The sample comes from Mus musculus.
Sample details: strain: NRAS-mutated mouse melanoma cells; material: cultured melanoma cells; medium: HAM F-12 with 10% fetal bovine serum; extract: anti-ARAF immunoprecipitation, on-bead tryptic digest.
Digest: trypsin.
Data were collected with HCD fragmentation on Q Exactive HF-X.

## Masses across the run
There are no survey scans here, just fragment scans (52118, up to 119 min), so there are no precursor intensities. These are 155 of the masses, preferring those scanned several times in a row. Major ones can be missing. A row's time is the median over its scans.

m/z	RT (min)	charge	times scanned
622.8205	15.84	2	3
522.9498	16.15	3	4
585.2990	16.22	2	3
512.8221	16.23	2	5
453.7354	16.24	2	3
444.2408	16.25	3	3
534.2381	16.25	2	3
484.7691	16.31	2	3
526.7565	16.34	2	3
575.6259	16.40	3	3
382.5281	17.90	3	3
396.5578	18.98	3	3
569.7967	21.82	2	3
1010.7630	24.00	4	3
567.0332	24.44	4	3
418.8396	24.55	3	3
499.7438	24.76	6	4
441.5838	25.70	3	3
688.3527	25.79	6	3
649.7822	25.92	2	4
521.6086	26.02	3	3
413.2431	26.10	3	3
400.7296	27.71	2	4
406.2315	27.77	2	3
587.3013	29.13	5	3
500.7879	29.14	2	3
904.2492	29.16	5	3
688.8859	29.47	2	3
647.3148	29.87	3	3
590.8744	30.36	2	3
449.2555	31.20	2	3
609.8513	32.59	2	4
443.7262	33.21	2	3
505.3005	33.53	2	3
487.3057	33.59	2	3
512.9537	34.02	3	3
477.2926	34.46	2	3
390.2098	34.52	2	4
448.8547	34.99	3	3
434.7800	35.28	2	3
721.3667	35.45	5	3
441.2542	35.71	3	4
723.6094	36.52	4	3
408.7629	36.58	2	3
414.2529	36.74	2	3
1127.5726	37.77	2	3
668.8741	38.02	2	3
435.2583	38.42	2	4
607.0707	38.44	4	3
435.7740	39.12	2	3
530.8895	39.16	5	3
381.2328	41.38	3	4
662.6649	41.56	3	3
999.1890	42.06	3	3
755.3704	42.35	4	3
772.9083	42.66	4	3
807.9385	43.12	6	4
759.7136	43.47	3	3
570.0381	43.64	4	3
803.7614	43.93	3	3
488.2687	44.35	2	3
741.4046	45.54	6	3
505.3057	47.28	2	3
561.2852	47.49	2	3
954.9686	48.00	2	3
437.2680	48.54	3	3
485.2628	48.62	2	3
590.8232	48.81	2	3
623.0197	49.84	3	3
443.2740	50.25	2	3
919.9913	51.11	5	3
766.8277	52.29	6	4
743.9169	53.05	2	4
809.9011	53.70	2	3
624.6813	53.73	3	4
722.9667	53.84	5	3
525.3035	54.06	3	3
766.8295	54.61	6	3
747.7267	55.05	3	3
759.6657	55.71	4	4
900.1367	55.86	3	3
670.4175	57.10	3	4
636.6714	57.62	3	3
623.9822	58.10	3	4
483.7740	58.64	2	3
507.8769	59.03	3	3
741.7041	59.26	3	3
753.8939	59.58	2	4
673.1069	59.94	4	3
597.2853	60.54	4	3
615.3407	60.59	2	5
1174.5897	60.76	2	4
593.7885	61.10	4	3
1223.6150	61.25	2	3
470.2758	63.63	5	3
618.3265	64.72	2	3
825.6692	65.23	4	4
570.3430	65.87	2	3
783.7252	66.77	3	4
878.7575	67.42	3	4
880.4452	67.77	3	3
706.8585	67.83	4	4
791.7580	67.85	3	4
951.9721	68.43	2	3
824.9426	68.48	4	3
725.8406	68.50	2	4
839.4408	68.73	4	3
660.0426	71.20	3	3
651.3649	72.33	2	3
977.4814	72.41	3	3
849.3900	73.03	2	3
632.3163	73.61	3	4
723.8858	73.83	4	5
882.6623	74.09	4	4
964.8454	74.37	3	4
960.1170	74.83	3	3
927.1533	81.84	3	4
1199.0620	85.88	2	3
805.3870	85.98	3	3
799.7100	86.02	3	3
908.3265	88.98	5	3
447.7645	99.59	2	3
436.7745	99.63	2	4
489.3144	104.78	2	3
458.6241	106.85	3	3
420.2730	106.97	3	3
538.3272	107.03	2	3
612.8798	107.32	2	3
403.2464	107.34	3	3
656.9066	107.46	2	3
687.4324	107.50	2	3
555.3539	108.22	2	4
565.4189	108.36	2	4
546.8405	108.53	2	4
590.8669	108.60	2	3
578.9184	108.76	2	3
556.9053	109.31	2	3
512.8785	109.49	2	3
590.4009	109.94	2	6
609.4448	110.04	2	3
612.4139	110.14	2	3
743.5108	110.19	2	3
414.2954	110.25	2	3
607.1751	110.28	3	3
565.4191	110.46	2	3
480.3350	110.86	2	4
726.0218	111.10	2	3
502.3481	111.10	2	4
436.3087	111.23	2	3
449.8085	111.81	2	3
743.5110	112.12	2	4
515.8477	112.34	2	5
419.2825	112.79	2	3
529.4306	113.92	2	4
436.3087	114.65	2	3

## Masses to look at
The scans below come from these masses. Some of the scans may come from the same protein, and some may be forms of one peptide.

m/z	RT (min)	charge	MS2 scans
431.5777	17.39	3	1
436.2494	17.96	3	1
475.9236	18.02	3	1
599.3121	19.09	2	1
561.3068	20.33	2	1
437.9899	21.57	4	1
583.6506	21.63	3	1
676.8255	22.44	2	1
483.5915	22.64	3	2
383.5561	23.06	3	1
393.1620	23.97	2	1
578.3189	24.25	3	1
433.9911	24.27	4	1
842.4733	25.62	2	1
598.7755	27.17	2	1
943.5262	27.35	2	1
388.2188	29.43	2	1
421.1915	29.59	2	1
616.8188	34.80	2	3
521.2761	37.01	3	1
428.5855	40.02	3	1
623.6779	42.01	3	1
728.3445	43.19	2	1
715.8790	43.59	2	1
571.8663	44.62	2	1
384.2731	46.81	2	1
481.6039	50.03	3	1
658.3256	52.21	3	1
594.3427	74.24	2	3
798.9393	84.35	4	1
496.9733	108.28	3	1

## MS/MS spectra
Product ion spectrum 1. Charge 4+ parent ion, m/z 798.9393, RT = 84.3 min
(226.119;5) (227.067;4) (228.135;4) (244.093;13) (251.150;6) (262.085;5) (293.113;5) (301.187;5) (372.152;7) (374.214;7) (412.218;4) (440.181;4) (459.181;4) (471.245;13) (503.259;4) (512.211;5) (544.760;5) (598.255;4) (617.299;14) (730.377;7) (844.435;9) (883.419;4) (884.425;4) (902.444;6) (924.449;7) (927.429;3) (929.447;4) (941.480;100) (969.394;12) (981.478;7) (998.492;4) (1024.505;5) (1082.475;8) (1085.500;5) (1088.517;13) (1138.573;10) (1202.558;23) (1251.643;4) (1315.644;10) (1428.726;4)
Interpretation: unidentified

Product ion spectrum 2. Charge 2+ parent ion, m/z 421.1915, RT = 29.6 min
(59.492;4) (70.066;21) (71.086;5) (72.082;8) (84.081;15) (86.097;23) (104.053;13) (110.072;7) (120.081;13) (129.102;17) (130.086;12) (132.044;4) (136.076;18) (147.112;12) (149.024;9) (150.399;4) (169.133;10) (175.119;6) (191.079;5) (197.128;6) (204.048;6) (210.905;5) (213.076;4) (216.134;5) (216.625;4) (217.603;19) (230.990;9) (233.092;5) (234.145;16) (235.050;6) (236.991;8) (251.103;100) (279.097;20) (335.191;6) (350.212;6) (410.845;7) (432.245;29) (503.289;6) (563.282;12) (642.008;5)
Interpretation: DYMPTSK [99%]
Fragment annotation:
251.10 a2
432.25 y4
70.07 P immonium
279.10 b2
136.08 Y immonium
129.10 y1-H2O
234.15 y2
84.08 K-NH3 immonium
104.05 M immonium
147.11 y1
130.09 y1-NH3
563.28 y5
335.19 y3
216.13 y2-H2O
216.63 y4++

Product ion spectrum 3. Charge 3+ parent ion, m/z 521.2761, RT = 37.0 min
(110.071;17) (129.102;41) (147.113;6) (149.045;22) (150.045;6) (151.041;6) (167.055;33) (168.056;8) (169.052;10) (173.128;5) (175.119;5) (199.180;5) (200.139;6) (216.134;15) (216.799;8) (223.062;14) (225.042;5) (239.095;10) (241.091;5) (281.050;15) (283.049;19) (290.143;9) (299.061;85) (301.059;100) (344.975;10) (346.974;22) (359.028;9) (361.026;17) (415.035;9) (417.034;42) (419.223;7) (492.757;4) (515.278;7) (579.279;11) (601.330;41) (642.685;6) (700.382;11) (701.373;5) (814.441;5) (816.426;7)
Interpretation: ARFEPVHFVASSSK [90%]
Fragment annotation:
129.10 y1-H2O
110.07 H immonium
216.13 y2-H2O
700.38 b6
515.28 p-H2O+++
419.22 b7++
147.11 y1
492.76 b8++

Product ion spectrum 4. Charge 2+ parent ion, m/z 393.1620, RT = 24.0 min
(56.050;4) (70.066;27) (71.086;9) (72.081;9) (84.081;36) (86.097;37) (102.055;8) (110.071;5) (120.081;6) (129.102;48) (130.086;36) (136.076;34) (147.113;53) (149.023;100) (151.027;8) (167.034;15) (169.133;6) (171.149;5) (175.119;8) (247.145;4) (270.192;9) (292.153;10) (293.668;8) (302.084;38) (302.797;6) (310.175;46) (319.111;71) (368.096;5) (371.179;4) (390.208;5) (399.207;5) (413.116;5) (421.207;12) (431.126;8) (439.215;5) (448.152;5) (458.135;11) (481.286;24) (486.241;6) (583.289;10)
Interpretation: no peptide assigned

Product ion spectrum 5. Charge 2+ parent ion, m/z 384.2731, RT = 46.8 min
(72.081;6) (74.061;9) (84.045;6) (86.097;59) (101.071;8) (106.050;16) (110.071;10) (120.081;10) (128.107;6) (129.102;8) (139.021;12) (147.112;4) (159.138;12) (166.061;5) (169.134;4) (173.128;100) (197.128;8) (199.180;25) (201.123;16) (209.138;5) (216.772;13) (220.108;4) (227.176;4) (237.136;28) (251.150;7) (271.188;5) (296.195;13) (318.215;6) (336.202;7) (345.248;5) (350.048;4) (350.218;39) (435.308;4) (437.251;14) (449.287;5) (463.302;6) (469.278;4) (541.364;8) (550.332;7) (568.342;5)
Interpretation: IIPVVVK [50%]; or LLPVVVK [20%]
Leucine and isoleucine cannot be told apart here.
Fragment annotation (first sequence):
86.10 L/I immonium
199.18 a2
296.20 int PVV
541.36 y5
129.10 y1-H2O
72.08 V immonium
345.25 y3
271.19 y5++
227.18 b2
147.11 y1

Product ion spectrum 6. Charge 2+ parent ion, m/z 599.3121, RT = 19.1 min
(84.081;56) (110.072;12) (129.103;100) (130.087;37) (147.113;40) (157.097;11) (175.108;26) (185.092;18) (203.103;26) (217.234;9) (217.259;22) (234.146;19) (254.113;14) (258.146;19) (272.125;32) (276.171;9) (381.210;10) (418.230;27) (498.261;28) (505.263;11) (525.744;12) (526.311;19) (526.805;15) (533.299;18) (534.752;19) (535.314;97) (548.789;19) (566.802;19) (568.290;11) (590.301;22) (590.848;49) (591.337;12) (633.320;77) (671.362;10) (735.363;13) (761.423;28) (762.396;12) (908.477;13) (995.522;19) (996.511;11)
Interpretation: TTSFKGASPSSK [99%]
Fragment annotation:
129.10 y1-H2O
633.32 y7
84.08 K-NH3 immonium
147.11 y1
130.09 y1-NH3
272.13 b3-H2O
498.26 y10++
761.42 y8
418.23 y4
175.11 a2
203.10 b2
590.30 p-H2O++
548.79 y11++
234.15 y2
995.52 y10
185.09 b2-H2O
908.48 y9
505.26 y5
381.21 y8++
276.17 int FK

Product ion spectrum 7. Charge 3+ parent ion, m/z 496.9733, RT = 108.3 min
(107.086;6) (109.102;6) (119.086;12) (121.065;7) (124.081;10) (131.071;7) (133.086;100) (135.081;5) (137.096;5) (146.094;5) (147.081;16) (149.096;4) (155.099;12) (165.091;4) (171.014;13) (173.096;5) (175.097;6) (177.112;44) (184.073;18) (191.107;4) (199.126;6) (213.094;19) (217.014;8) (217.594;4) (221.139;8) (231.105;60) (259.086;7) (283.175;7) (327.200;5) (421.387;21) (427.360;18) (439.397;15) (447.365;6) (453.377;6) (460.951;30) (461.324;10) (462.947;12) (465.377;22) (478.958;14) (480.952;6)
Interpretation: no reliable match

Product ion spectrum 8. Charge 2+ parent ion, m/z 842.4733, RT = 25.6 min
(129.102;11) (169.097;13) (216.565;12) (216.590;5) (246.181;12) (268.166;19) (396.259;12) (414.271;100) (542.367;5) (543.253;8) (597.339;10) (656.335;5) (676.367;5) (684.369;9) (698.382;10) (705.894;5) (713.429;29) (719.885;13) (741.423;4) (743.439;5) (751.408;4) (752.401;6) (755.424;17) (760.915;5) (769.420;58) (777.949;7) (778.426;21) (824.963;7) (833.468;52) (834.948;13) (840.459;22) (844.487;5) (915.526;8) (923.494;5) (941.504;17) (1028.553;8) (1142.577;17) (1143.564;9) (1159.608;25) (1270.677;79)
Interpretation: EEQRLIATSNKPAVK [99%]
Fragment annotation:
414.27 y4
1270.68 b11
769.42 b6
833.47 p-H2O++
713.43 y13++
840.46 b7
268.17 int PAV
941.50 b8
1142.58 b10
169.10 int PA
719.89 b13++
396.26 y4-H2O
246.18 y2
129.10 y1-H2O
684.37 b12++
543.25 b4
915.53 y9
777.95 y14++
752.40 b6-NH3
656.34 b5
743.44 y7
542.37 y5
923.49 b8-H2O
760.92 b14-NH3++
844.49 y8
741.42 a6
751.41 b6-H2O

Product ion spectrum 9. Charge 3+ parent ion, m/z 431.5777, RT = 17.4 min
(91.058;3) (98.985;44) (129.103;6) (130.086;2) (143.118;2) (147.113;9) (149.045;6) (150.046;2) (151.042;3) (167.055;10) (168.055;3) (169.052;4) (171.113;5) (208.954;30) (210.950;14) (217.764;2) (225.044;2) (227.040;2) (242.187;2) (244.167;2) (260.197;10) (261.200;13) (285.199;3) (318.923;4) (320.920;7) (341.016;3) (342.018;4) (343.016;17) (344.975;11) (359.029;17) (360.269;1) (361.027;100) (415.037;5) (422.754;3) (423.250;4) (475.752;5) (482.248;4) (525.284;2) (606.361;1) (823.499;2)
Interpretation: GRGGPGPSQRVPK [90%]
Fragment annotation:
147.11 y1
129.10 y1-H2O
475.75 b10++
482.25 b6
130.09 y1-NH3
525.28 b11++
244.17 y2

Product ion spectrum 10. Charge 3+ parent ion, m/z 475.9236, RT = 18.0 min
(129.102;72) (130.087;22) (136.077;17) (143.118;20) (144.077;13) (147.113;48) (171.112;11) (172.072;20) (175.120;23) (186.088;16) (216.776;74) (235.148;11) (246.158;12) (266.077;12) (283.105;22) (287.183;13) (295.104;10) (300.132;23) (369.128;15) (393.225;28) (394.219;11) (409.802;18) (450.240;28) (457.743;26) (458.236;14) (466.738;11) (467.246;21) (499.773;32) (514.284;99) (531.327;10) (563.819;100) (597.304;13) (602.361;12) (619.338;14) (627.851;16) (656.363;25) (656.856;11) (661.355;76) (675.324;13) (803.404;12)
Interpretation: NGQVIEPDRNRK [99%]
Fragment annotation:
563.82 y9++
514.28 y8++
129.10 y1-H2O
147.11 y1
393.23 y6++
457.74 y7++
656.36 y11++
300.13 b3
130.09 y1-NH3
283.11 b3-NH3
172.07 b2
186.09 int GQ
627.85 y10++
619.34 y10-NH3++
144.08 a2
287.18 y4++

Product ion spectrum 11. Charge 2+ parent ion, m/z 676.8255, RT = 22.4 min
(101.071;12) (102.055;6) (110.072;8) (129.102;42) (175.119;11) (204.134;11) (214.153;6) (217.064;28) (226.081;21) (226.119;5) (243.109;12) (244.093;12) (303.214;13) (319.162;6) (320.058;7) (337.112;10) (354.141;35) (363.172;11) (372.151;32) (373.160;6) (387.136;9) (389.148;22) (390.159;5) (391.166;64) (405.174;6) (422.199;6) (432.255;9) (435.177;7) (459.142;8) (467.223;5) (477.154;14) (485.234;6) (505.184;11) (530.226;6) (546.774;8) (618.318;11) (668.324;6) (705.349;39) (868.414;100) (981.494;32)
Interpretation: ENQIYSADEKR [99%]
Fragment annotation:
868.41 y7
705.35 y6
354.14 b3-H2O
981.49 y8
372.15 b3
226.08 b2-H2O
303.21 y2
243.11 int NQ
244.09 b2
101.07 Q immonium
175.12 y1
618.32 y5
432.26 y3
546.77 y9-NH3++
485.23 b4
102.06 a1
467.22 b4-H2O

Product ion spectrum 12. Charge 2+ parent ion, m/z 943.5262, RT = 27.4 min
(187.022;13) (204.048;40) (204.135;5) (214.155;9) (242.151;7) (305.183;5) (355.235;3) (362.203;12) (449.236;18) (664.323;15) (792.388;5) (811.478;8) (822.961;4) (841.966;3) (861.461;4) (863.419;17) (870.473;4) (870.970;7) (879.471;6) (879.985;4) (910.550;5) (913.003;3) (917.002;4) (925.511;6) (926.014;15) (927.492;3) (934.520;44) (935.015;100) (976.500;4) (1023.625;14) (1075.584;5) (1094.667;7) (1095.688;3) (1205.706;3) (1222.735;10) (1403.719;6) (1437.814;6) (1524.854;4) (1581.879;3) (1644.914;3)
Interpretation: QIIKGRDVIAQSQSGTGK [99%]
Fragment annotation:
935.02 p-NH3++
934.52 p-H2O++
449.24 y5
863.42 y9
664.32 y7
1023.63 b9
362.20 y4
1222.74 b11
214.16 a2
811.48 b7
1094.67 b10
242.15 b2
870.97 y17-NH3++
1403.72 y14
1437.81 b13
1075.58 y11
910.55 b8
305.18 y3
792.39 y8
204.14 y2
822.96 y16++
976.50 y10
870.47 b17++
861.46 b17-H2O++
1524.85 b14
1644.91 y16
1205.71 b11-NH3
355.24 b3
1581.88 b15
841.97 b16++

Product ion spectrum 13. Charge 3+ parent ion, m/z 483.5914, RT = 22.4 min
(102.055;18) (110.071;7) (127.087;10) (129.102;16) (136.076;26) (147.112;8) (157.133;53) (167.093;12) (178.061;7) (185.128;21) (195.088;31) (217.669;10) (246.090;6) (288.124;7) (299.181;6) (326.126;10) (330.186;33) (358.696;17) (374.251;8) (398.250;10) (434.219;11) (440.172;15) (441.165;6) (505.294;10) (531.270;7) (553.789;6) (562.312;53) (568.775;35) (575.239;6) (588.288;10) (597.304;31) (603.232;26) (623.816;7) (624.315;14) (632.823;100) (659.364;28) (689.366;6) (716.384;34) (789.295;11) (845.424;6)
Interpretation: ALASFNQEERRK [90%]
Fragment annotation:
632.82 y10++
157.13 a2
597.30 y9++
185.13 b2
102.06 E immonium
129.10 y1-H2O
624.32 y10-NH3++
147.11 y1
623.82 y10-H2O++
553.79 y8++
689.37 y11++
Looks chimeric with: GHMNYEGPGMARK (3+), giving b2 195.09, b3 326.13, y3 374.25, b4 440.17, y4 505.29, y5 562.31, b5 603.23, y6 659.36, y7 716.38, b7 789.30, y8 845.42

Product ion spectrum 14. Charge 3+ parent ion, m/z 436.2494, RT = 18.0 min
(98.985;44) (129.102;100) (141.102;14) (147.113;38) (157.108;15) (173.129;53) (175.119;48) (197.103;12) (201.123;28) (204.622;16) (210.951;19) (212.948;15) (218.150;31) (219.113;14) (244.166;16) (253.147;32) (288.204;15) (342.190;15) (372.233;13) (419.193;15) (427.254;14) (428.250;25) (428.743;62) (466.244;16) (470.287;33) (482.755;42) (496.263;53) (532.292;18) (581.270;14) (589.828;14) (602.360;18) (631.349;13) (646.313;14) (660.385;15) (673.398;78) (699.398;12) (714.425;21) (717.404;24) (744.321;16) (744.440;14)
Compared with scan 9, this peptide measures about 14.02 Da heavier. Shared peaks include scan 9's y1 and y2. Moved by the same mass, divided by the ion's charge: that scan's b6 to 496.26, b10++ to 482.76, b11++ to 532.29.
Interpretation: GR[+14.0157]GGPGPSQRVPK [75%]
Fragment annotation:
129.10 y1-H2O
496.26 b6
482.76 b10++
147.11 y1
714.43 y6
532.29 b11++
244.17 y2
342.19 b4

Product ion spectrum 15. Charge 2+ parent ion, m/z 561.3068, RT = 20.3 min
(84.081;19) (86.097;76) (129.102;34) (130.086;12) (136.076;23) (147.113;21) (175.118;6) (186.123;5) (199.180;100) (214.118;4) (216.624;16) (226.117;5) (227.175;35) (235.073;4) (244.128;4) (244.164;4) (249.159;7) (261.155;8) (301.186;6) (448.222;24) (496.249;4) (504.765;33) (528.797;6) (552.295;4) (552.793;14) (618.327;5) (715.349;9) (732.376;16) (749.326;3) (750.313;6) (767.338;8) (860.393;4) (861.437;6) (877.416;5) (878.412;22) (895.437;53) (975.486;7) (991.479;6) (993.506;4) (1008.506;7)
Interpretation: LLYNRSNNK [99%]
Fragment annotation:
199.18 a2
86.10 L/I immonium
895.44 y7
227.18 b2
129.10 y1-H2O
504.77 y8++
448.22 y7++
136.08 Y immonium
878.41 y7-NH3
147.11 y1
84.08 K-NH3 immonium
732.38 y6
552.79 p-NH3++
130.09 y1-NH3
715.35 y6-NH3
261.16 y2
618.33 y5
877.42 y7-H2O
244.13 y2-NH3
496.25 y8-NH3++
552.30 p-H2O++

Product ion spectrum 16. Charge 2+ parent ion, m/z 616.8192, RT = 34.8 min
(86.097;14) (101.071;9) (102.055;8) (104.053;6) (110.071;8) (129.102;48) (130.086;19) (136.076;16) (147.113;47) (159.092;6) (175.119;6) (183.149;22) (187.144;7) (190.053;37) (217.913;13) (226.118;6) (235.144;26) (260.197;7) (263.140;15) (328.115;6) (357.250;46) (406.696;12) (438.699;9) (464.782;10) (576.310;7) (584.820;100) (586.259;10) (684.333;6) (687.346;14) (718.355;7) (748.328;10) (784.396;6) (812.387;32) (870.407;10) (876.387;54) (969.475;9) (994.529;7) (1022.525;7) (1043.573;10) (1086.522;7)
Interpretation: [+42.0106]-M[+15.9949]DTSRVQPIK [99%]
Fragment annotation:
584.82 p-CH4SO++
876.39 b7
129.10 y1-H2O
147.11 y1
357.25 y3
190.05 b1
812.39 b7-CH4SO
130.09 y1-NH3
86.10 L/I immonium
464.78 y8++
748.33 b6
438.70 b7++
101.07 Q immonium
260.20 y2
1086.52 b9
1022.53 b9-CH4SO
104.05 M immonium
684.33 b6-CH4SO

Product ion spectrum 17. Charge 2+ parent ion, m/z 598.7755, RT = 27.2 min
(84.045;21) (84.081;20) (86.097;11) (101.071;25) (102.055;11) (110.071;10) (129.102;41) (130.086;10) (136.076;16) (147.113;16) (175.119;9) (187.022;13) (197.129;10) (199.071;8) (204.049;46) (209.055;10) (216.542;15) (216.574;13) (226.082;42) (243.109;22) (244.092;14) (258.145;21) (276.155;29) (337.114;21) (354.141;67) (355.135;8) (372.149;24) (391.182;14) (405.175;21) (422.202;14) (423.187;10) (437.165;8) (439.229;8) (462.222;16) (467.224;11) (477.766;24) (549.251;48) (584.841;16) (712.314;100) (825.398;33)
Compared with scan 11, this peptide measures about 156.10 Da lighter. Recurring here: scan 11's b2 and b3. Shifted by that mass: that scan's y2 to 147.11 (y1 here), y3 to 276.16 (y2 here), y5 to 462.22 (y4 here), y6 to 549.25 (y5 here), y7 to 712.31 (y6 here).
Interpretation: ENQIYSADEK [99%]
Fragment annotation:
712.31 y6
354.14 b3-H2O
549.25 y5
226.08 b2-H2O
129.10 y1-H2O
825.40 y7
276.16 y2
101.07 Q immonium
372.15 b3
243.11 int NQ
258.15 y2-H2O
84.05 E-H2O immonium
84.08 K-NH3 immonium
462.22 y4
136.08 Y immonium
147.11 y1
391.18 y3
244.09 b2
102.06 a1
467.22 b4-H2O
86.10 L/I immonium
130.09 y1-NH3
437.17 int YSAD

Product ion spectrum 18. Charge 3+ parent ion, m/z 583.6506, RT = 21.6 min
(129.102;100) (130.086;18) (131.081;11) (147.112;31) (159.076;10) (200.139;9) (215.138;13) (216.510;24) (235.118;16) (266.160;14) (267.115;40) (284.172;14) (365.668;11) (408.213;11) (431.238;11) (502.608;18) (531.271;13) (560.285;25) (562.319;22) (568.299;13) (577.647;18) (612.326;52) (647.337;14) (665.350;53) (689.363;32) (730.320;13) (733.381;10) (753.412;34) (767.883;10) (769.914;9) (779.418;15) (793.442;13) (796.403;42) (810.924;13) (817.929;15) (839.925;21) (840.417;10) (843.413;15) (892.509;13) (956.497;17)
Interpretation: APSRNGM[+15.9949]ILKPHFHK [99%]
Fragment annotation:
129.10 y1-H2O
665.35 y5
147.11 y1
562.32 p-CH4SO+++
130.09 y1-NH3
577.65 p-H2O+++
956.50 b9
843.41 b8
779.42 b8-CH4SO
266.16 y2-H2O
284.17 y2
730.32 b7
793.44 y6
568.30 y4
365.67 b7++
431.24 y3
733.38 b13++

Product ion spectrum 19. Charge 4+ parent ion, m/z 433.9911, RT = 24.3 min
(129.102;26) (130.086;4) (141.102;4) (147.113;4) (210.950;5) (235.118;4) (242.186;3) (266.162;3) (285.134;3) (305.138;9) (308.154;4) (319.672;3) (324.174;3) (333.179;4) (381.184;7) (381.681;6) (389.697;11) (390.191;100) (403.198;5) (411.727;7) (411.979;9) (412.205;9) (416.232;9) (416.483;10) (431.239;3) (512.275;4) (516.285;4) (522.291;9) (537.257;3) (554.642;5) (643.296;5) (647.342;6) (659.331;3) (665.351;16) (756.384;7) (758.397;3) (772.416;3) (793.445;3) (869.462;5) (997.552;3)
Compared with scan 18, this peptide measures about 15.99 Da lighter. Recurring here: that scan's y1, y3, y5 and y6.
Interpretation: APSRNGMILKPHFHK [90%]
Fragment annotation:
129.10 y1-H2O
665.35 y5
416.48 y14++++ M+1
416.23 y14++++
522.29 y13+++
554.64 y14+++
147.11 y1
333.18 y5++
141.10 a2
130.09 y1-NH3
431.24 y3
266.16 y2-H2O
793.45 y6

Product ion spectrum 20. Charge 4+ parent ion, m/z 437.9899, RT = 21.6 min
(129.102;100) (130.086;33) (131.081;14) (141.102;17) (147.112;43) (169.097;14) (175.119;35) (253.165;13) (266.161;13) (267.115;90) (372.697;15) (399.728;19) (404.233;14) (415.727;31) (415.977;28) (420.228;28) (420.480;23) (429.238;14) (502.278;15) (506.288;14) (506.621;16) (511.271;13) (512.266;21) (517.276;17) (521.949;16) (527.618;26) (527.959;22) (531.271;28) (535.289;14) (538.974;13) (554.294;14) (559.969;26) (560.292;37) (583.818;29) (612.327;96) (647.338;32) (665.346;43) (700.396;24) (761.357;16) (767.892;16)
Relative to scan 19, this peptide measures about 16.00 Da heavier. The peaks in common include scan 19's y1 and y5. Moved by the same mass, divided by the ion's charge: that scan's y13+++ to 527.62, y14+++ to 559.97, y14++++ to 420.23.
Interpretation: APSRNGM[+15.9949]ILKPHFHK [90%]
Fragment annotation:
129.10 y1-H2O
612.33 y10++
665.35 y5
147.11 y1
130.09 y1-NH3
583.82 y9++
420.23 y14++++
527.62 y13+++
559.97 y14+++
420.48 y14++++ M+1
141.10 a2
169.10 b2
266.16 y2-H2O

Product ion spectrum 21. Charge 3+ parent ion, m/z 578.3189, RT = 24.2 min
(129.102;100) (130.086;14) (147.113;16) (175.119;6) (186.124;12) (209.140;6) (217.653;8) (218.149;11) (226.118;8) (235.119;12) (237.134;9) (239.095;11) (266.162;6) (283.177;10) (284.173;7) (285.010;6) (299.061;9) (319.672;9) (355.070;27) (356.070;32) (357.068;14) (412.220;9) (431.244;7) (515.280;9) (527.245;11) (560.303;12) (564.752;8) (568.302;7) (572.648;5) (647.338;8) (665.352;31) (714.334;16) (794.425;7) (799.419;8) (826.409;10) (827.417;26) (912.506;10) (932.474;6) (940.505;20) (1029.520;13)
The same neutral mass as scan 19, at another charge and at about the same time. Recurring here: that scan's y1, y3 and y5.
Interpretation: APSRNGMILKPHFHK [99%]
Fragment annotation:
129.10 y1-H2O
665.35 y5
827.42 b8
940.51 b9
147.11 y1
714.33 b7
130.09 y1-NH3
912.51 a9
431.24 y3
284.17 y2
568.30 y4
266.16 y2-H2O
572.65 p-NH3+++

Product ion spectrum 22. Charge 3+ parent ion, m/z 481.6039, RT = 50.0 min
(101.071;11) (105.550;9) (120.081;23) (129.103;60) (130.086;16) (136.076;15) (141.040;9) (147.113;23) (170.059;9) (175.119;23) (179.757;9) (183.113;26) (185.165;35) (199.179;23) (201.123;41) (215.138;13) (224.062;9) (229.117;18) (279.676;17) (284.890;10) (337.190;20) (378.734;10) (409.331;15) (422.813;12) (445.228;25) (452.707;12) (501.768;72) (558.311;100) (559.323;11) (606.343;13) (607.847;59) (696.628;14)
Interpretation: EVVLLTDDRNLR [99%]
Fragment annotation:
558.31 y9++
501.77 y8++
607.85 y10++
201.12 a2
445.23 y7++
175.12 y1
337.19 y5++
229.12 b2
279.68 y4++
215.14 int LT

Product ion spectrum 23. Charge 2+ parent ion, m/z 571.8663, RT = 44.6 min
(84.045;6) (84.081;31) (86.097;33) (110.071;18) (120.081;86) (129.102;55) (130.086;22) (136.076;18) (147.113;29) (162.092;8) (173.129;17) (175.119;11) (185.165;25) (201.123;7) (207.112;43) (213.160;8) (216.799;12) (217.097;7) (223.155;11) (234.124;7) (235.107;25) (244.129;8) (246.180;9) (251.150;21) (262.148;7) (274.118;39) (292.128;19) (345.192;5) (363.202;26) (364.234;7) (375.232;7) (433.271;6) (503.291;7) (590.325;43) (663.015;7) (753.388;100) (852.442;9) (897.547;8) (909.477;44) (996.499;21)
Interpretation: SLSVGRVVVVK [90%]
Fragment annotation:
129.10 y1-H2O
86.10 L/I immonium
84.08 K-NH3 immonium
147.11 y1
130.09 y1-NH3
173.13 a2
246.18 y2
897.55 b9
201.12 b2

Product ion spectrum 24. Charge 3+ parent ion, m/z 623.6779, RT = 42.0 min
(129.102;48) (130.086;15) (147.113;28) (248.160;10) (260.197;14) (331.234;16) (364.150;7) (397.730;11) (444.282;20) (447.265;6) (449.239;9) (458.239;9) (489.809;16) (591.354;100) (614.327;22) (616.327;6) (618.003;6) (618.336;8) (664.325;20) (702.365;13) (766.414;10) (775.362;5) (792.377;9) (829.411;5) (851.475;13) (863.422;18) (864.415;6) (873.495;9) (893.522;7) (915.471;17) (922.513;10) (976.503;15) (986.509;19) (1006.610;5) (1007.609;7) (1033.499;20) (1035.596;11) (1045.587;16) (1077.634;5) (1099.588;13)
Compared with scan 12, this peptide measures about 17.03 Da lighter. The peaks in common include that scan's y5, y7, y8, y9 and y10. Shifted by that mass: that scan's b8 to 893.52, b9 to 1006.61, b10 to 1077.63.
Interpretation: [-17.0265]-QIIKGRDVIAQSQSGTGK [99%]
Fragment annotation:
129.10 y1-H2O
147.11 y1
664.33 y7
863.42 y9
130.09 y1-NH3
976.50 y10
702.37 y14++
397.73 b7++
766.41 y15++
449.24 y5
792.38 y8
618.34 p-NH3+++ M+1
893.52 b8
618.00 p-NH3+++
447.27 b8++
1077.63 b10
775.36 y8-NH3
1006.61 b9
Looks chimeric with: VRM[+15.9949]NVLADALK (2+), giving y2 260.20, y3 331.23, b5 616.33, b8 915.47, b9 986.51, b10 1099.59

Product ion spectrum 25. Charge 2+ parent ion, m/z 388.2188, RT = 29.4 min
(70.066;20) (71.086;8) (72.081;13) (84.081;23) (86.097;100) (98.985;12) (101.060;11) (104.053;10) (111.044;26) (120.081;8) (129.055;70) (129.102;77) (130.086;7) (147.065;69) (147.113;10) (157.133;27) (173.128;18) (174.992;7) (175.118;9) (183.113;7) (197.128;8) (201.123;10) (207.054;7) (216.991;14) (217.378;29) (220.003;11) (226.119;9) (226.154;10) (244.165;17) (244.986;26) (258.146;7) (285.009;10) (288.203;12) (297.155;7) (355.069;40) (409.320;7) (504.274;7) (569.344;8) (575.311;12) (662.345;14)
Interpretation: ISASELR [95%]
Fragment annotation:
86.10 L/I immonium
173.13 a2
244.17 a3
662.35 y6
288.20 y2
575.31 y5
201.12 b2
175.12 y1
183.11 b2-H2O
504.27 y4

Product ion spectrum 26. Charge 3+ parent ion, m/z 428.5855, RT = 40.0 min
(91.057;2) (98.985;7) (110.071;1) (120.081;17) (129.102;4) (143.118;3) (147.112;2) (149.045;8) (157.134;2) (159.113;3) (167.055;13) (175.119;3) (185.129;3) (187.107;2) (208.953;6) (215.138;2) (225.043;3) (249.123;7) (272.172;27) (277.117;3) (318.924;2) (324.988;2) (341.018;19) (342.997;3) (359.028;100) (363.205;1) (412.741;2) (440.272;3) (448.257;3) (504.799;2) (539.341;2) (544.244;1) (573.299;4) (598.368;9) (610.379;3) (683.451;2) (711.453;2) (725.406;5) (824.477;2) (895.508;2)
Interpretation: VARTIGISVDPR [90%]
Fragment annotation:
272.17 y2
598.37 b6
573.30 y5
175.12 y1
143.12 a2
440.27 b9-H2O++
711.45 b7
363.21 y7-H2O++
Looks chimeric with: FELAVDAVHRK (3+), giving y1 147.11, b2 277.12, y4 539.34, y5 610.38, y6 725.41, y7 824.48, y8 895.51

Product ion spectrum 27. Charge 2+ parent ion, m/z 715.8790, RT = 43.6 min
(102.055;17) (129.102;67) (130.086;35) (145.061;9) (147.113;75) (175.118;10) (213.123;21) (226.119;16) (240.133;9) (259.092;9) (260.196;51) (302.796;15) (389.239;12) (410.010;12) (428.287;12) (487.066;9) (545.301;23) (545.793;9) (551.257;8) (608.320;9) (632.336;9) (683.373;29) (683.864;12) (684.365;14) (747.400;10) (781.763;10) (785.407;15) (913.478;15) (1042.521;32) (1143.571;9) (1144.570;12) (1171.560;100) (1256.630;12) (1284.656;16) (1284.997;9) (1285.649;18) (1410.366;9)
Interpretation: [+42.0106]-AVESRVTQEEIK [99%]
Fragment annotation:
1171.56 b10
147.11 y1
129.10 y1-H2O
260.20 y2
130.09 y1-NH3
1042.52 b9
545.30 y9++
213.12 b2
1285.65 b11 M+1
102.06 E immonium
1284.66 b11
913.48 b8
785.41 b7
684.37 b6
1144.57 a10 M+1
389.24 y3
747.40 y6
1143.57 a10
259.09 int EE

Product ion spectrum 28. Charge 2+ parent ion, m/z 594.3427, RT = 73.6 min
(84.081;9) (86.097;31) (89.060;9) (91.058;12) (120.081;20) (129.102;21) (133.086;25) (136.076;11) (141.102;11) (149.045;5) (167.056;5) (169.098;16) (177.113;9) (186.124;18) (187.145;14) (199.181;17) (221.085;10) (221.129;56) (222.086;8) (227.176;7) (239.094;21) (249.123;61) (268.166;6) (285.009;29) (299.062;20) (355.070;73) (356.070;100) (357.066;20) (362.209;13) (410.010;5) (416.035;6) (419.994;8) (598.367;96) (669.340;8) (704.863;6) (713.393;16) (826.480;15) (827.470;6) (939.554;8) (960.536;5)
Interpretation: unassigned

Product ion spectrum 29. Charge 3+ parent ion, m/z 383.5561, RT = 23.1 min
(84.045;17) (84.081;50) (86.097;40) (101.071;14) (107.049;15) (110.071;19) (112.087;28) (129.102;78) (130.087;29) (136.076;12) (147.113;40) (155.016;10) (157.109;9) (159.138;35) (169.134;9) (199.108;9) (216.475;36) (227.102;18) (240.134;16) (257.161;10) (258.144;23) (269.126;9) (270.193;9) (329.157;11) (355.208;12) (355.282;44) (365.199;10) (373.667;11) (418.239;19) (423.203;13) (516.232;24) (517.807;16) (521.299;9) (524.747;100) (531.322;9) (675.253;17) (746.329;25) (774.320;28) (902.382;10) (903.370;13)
Interpretation: NLRYAIDRK [99%]
Fragment annotation:
129.10 y1-H2O
84.08 K-NH3 immonium
147.11 y1
86.10 L/I immonium
130.09 y1-NH3
112.09 R-NH3 immonium
418.24 y3
517.81 y8++
136.08 Y immonium
257.16 y4-H2O++
531.32 y4

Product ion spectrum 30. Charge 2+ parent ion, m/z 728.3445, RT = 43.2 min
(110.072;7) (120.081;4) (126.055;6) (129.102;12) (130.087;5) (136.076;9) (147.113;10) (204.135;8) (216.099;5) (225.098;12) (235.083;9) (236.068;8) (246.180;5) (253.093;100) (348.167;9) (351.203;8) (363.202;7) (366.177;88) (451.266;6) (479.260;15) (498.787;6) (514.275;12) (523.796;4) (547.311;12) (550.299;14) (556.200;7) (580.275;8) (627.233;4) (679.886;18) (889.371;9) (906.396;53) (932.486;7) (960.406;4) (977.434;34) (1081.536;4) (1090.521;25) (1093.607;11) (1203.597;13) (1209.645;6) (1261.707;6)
Interpretation: DHLIAPNDNDFGK [99%]
Fragment annotation:
253.09 b2
366.18 b3
906.40 y8
977.43 y9
1090.52 y10
479.26 b4
550.30 b5
1203.60 y11
129.10 y1-H2O
225.10 a2
147.11 y1
348.17 b3-H2O
889.37 y8-NH3
235.08 b2-H2O
580.28 y5
204.14 y2
351.20 y3
556.20 int PNDND
110.07 H immonium
451.27 a4
130.09 y1-NH3
120.08 F immonium
960.41 y9-NH3

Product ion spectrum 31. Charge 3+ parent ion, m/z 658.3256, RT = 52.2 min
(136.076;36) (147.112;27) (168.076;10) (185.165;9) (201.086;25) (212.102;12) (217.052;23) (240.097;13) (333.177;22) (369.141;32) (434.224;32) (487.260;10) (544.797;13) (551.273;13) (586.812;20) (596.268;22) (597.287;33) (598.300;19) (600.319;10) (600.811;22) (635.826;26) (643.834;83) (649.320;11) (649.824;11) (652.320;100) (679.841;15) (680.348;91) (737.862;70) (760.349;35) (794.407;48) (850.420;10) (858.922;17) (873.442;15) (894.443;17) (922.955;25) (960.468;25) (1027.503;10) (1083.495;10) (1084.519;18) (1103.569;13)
Interpretation: QGAEIDGRSVSLYYTGEK [99%]
Fragment annotation:
652.32 p-H2O+++
680.35 y12++
737.86 y13++
794.41 y14++
136.08 Y immonium
760.35 y6
597.29 y5
369.14 b4-NH3
434.22 y4
147.11 y1
201.09 int AE
960.47 y8
922.96 y17++
333.18 y3
596.27 b6-H2O
858.92 y15++
894.44 y16++
679.84 b13-H2O++
873.44 y7
240.10 b3-NH3
168.08 b2-H2O
850.42 y15-NH3++

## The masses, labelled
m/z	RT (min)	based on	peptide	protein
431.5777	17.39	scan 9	GRGGPGPSQRVPK	Wdr33
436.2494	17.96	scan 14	GR[+14.0157]GGPGPSQRVPK (uncertain)	Wdr33, if the peptide is right
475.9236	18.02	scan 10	NGQVIEPDRNRK	Zc3h7a
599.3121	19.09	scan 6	TTSFKGASPSSK	Kctd10
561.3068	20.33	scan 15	LLYNRSNNK	Kctd10 (or a close relative)
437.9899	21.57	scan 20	APSRNGM[+15.9949]ILKPHFHK	Rpl13
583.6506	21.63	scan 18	APSRNGM[+15.9949]ILKPHFHK	Rpl13
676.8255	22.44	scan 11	ENQIYSADEKR	Nkap (or a close relative)
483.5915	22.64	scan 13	ALASFNQEERRK	Nkap (or a close relative)
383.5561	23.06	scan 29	NLRYAIDRK	Apobec3
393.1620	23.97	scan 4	unknown	-
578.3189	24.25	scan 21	APSRNGMILKPHFHK	Rpl13
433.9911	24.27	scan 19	APSRNGMILKPHFHK	Rpl13
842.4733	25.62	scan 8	EEQRLIATSNKPAVK	Kctd10
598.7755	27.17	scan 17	ENQIYSADEK	Nkap (or a close relative)
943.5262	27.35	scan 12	QIIKGRDVIAQSQSGTGK	Eif4a3
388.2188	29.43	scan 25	ISASELR	Smg6 (or a close relative)
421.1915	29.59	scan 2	DYMPTSK	Smg6
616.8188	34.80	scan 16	[+42.0106]-M[+15.9949]DTSRVQPIK	Rps28
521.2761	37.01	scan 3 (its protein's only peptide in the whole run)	ARFEPVHFVASSSK	Nkrf (rests on one peptide)
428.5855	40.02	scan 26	VARTIGISVDPR	Rpl13
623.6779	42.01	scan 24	[-17.0265]-QIIKGRDVIAQSQSGTGK	Eif4a3
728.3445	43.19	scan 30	DHLIAPNDNDFGK	Zc3h7a
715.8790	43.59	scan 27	[+42.0106]-AVESRVTQEEIK	Sap18b
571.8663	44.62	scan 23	SLSVGRVVVVK	Skic2
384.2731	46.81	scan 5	IIPVVVK (only a guess)	Scyl1 (or a close relative), if the peptide is right
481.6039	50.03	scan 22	EVVLLTDDRNLR	Smg6
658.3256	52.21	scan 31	QGAEIDGRSVSLYYTGEK	Ncl
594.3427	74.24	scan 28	unknown	-
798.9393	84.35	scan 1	unknown	-
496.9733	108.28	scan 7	unknown	-

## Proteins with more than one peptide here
- Scans 2, 22 and 25: 3 peptides of Telomerase-binding protein EST1A (Smg6, P61406). These scans cover residues 10-16, 1369-1375 and 1384-1395 of its 1418 residues. 1 of the peptides could also come from a close relative.
- Scans 6, 8 and 15: 3 peptides of BTB/POZ domain-containing adapter for CUL3-mediated RhoA degradation protein 3 (Kctd10, Q922M3). These scans cover residues 21-32 and 148-171 of its 315 residues. 1 of the peptides could also come from a close relative.
- Scans 10 and 30: 2 peptides of C3H1-type domain-containing protein (Zc3h7a, Q3UBH9). These scans cover residues 717-728 and 949-961 of its 970 residues.
- Scans 11, 13 and 17: 3 peptides of NF-kappa-B-activating protein (Nkap, Q9D0F4). These scans cover residues 370-392 of its 415 residues. Each could also come from a close relative.
- Scans 18, 19, 20, 21 and 26: 2 peptides of Large ribosomal subunit protein eL13 (Rpl13, P47963). These scans cover residues 2-16 and 90-101 of its 211 residues.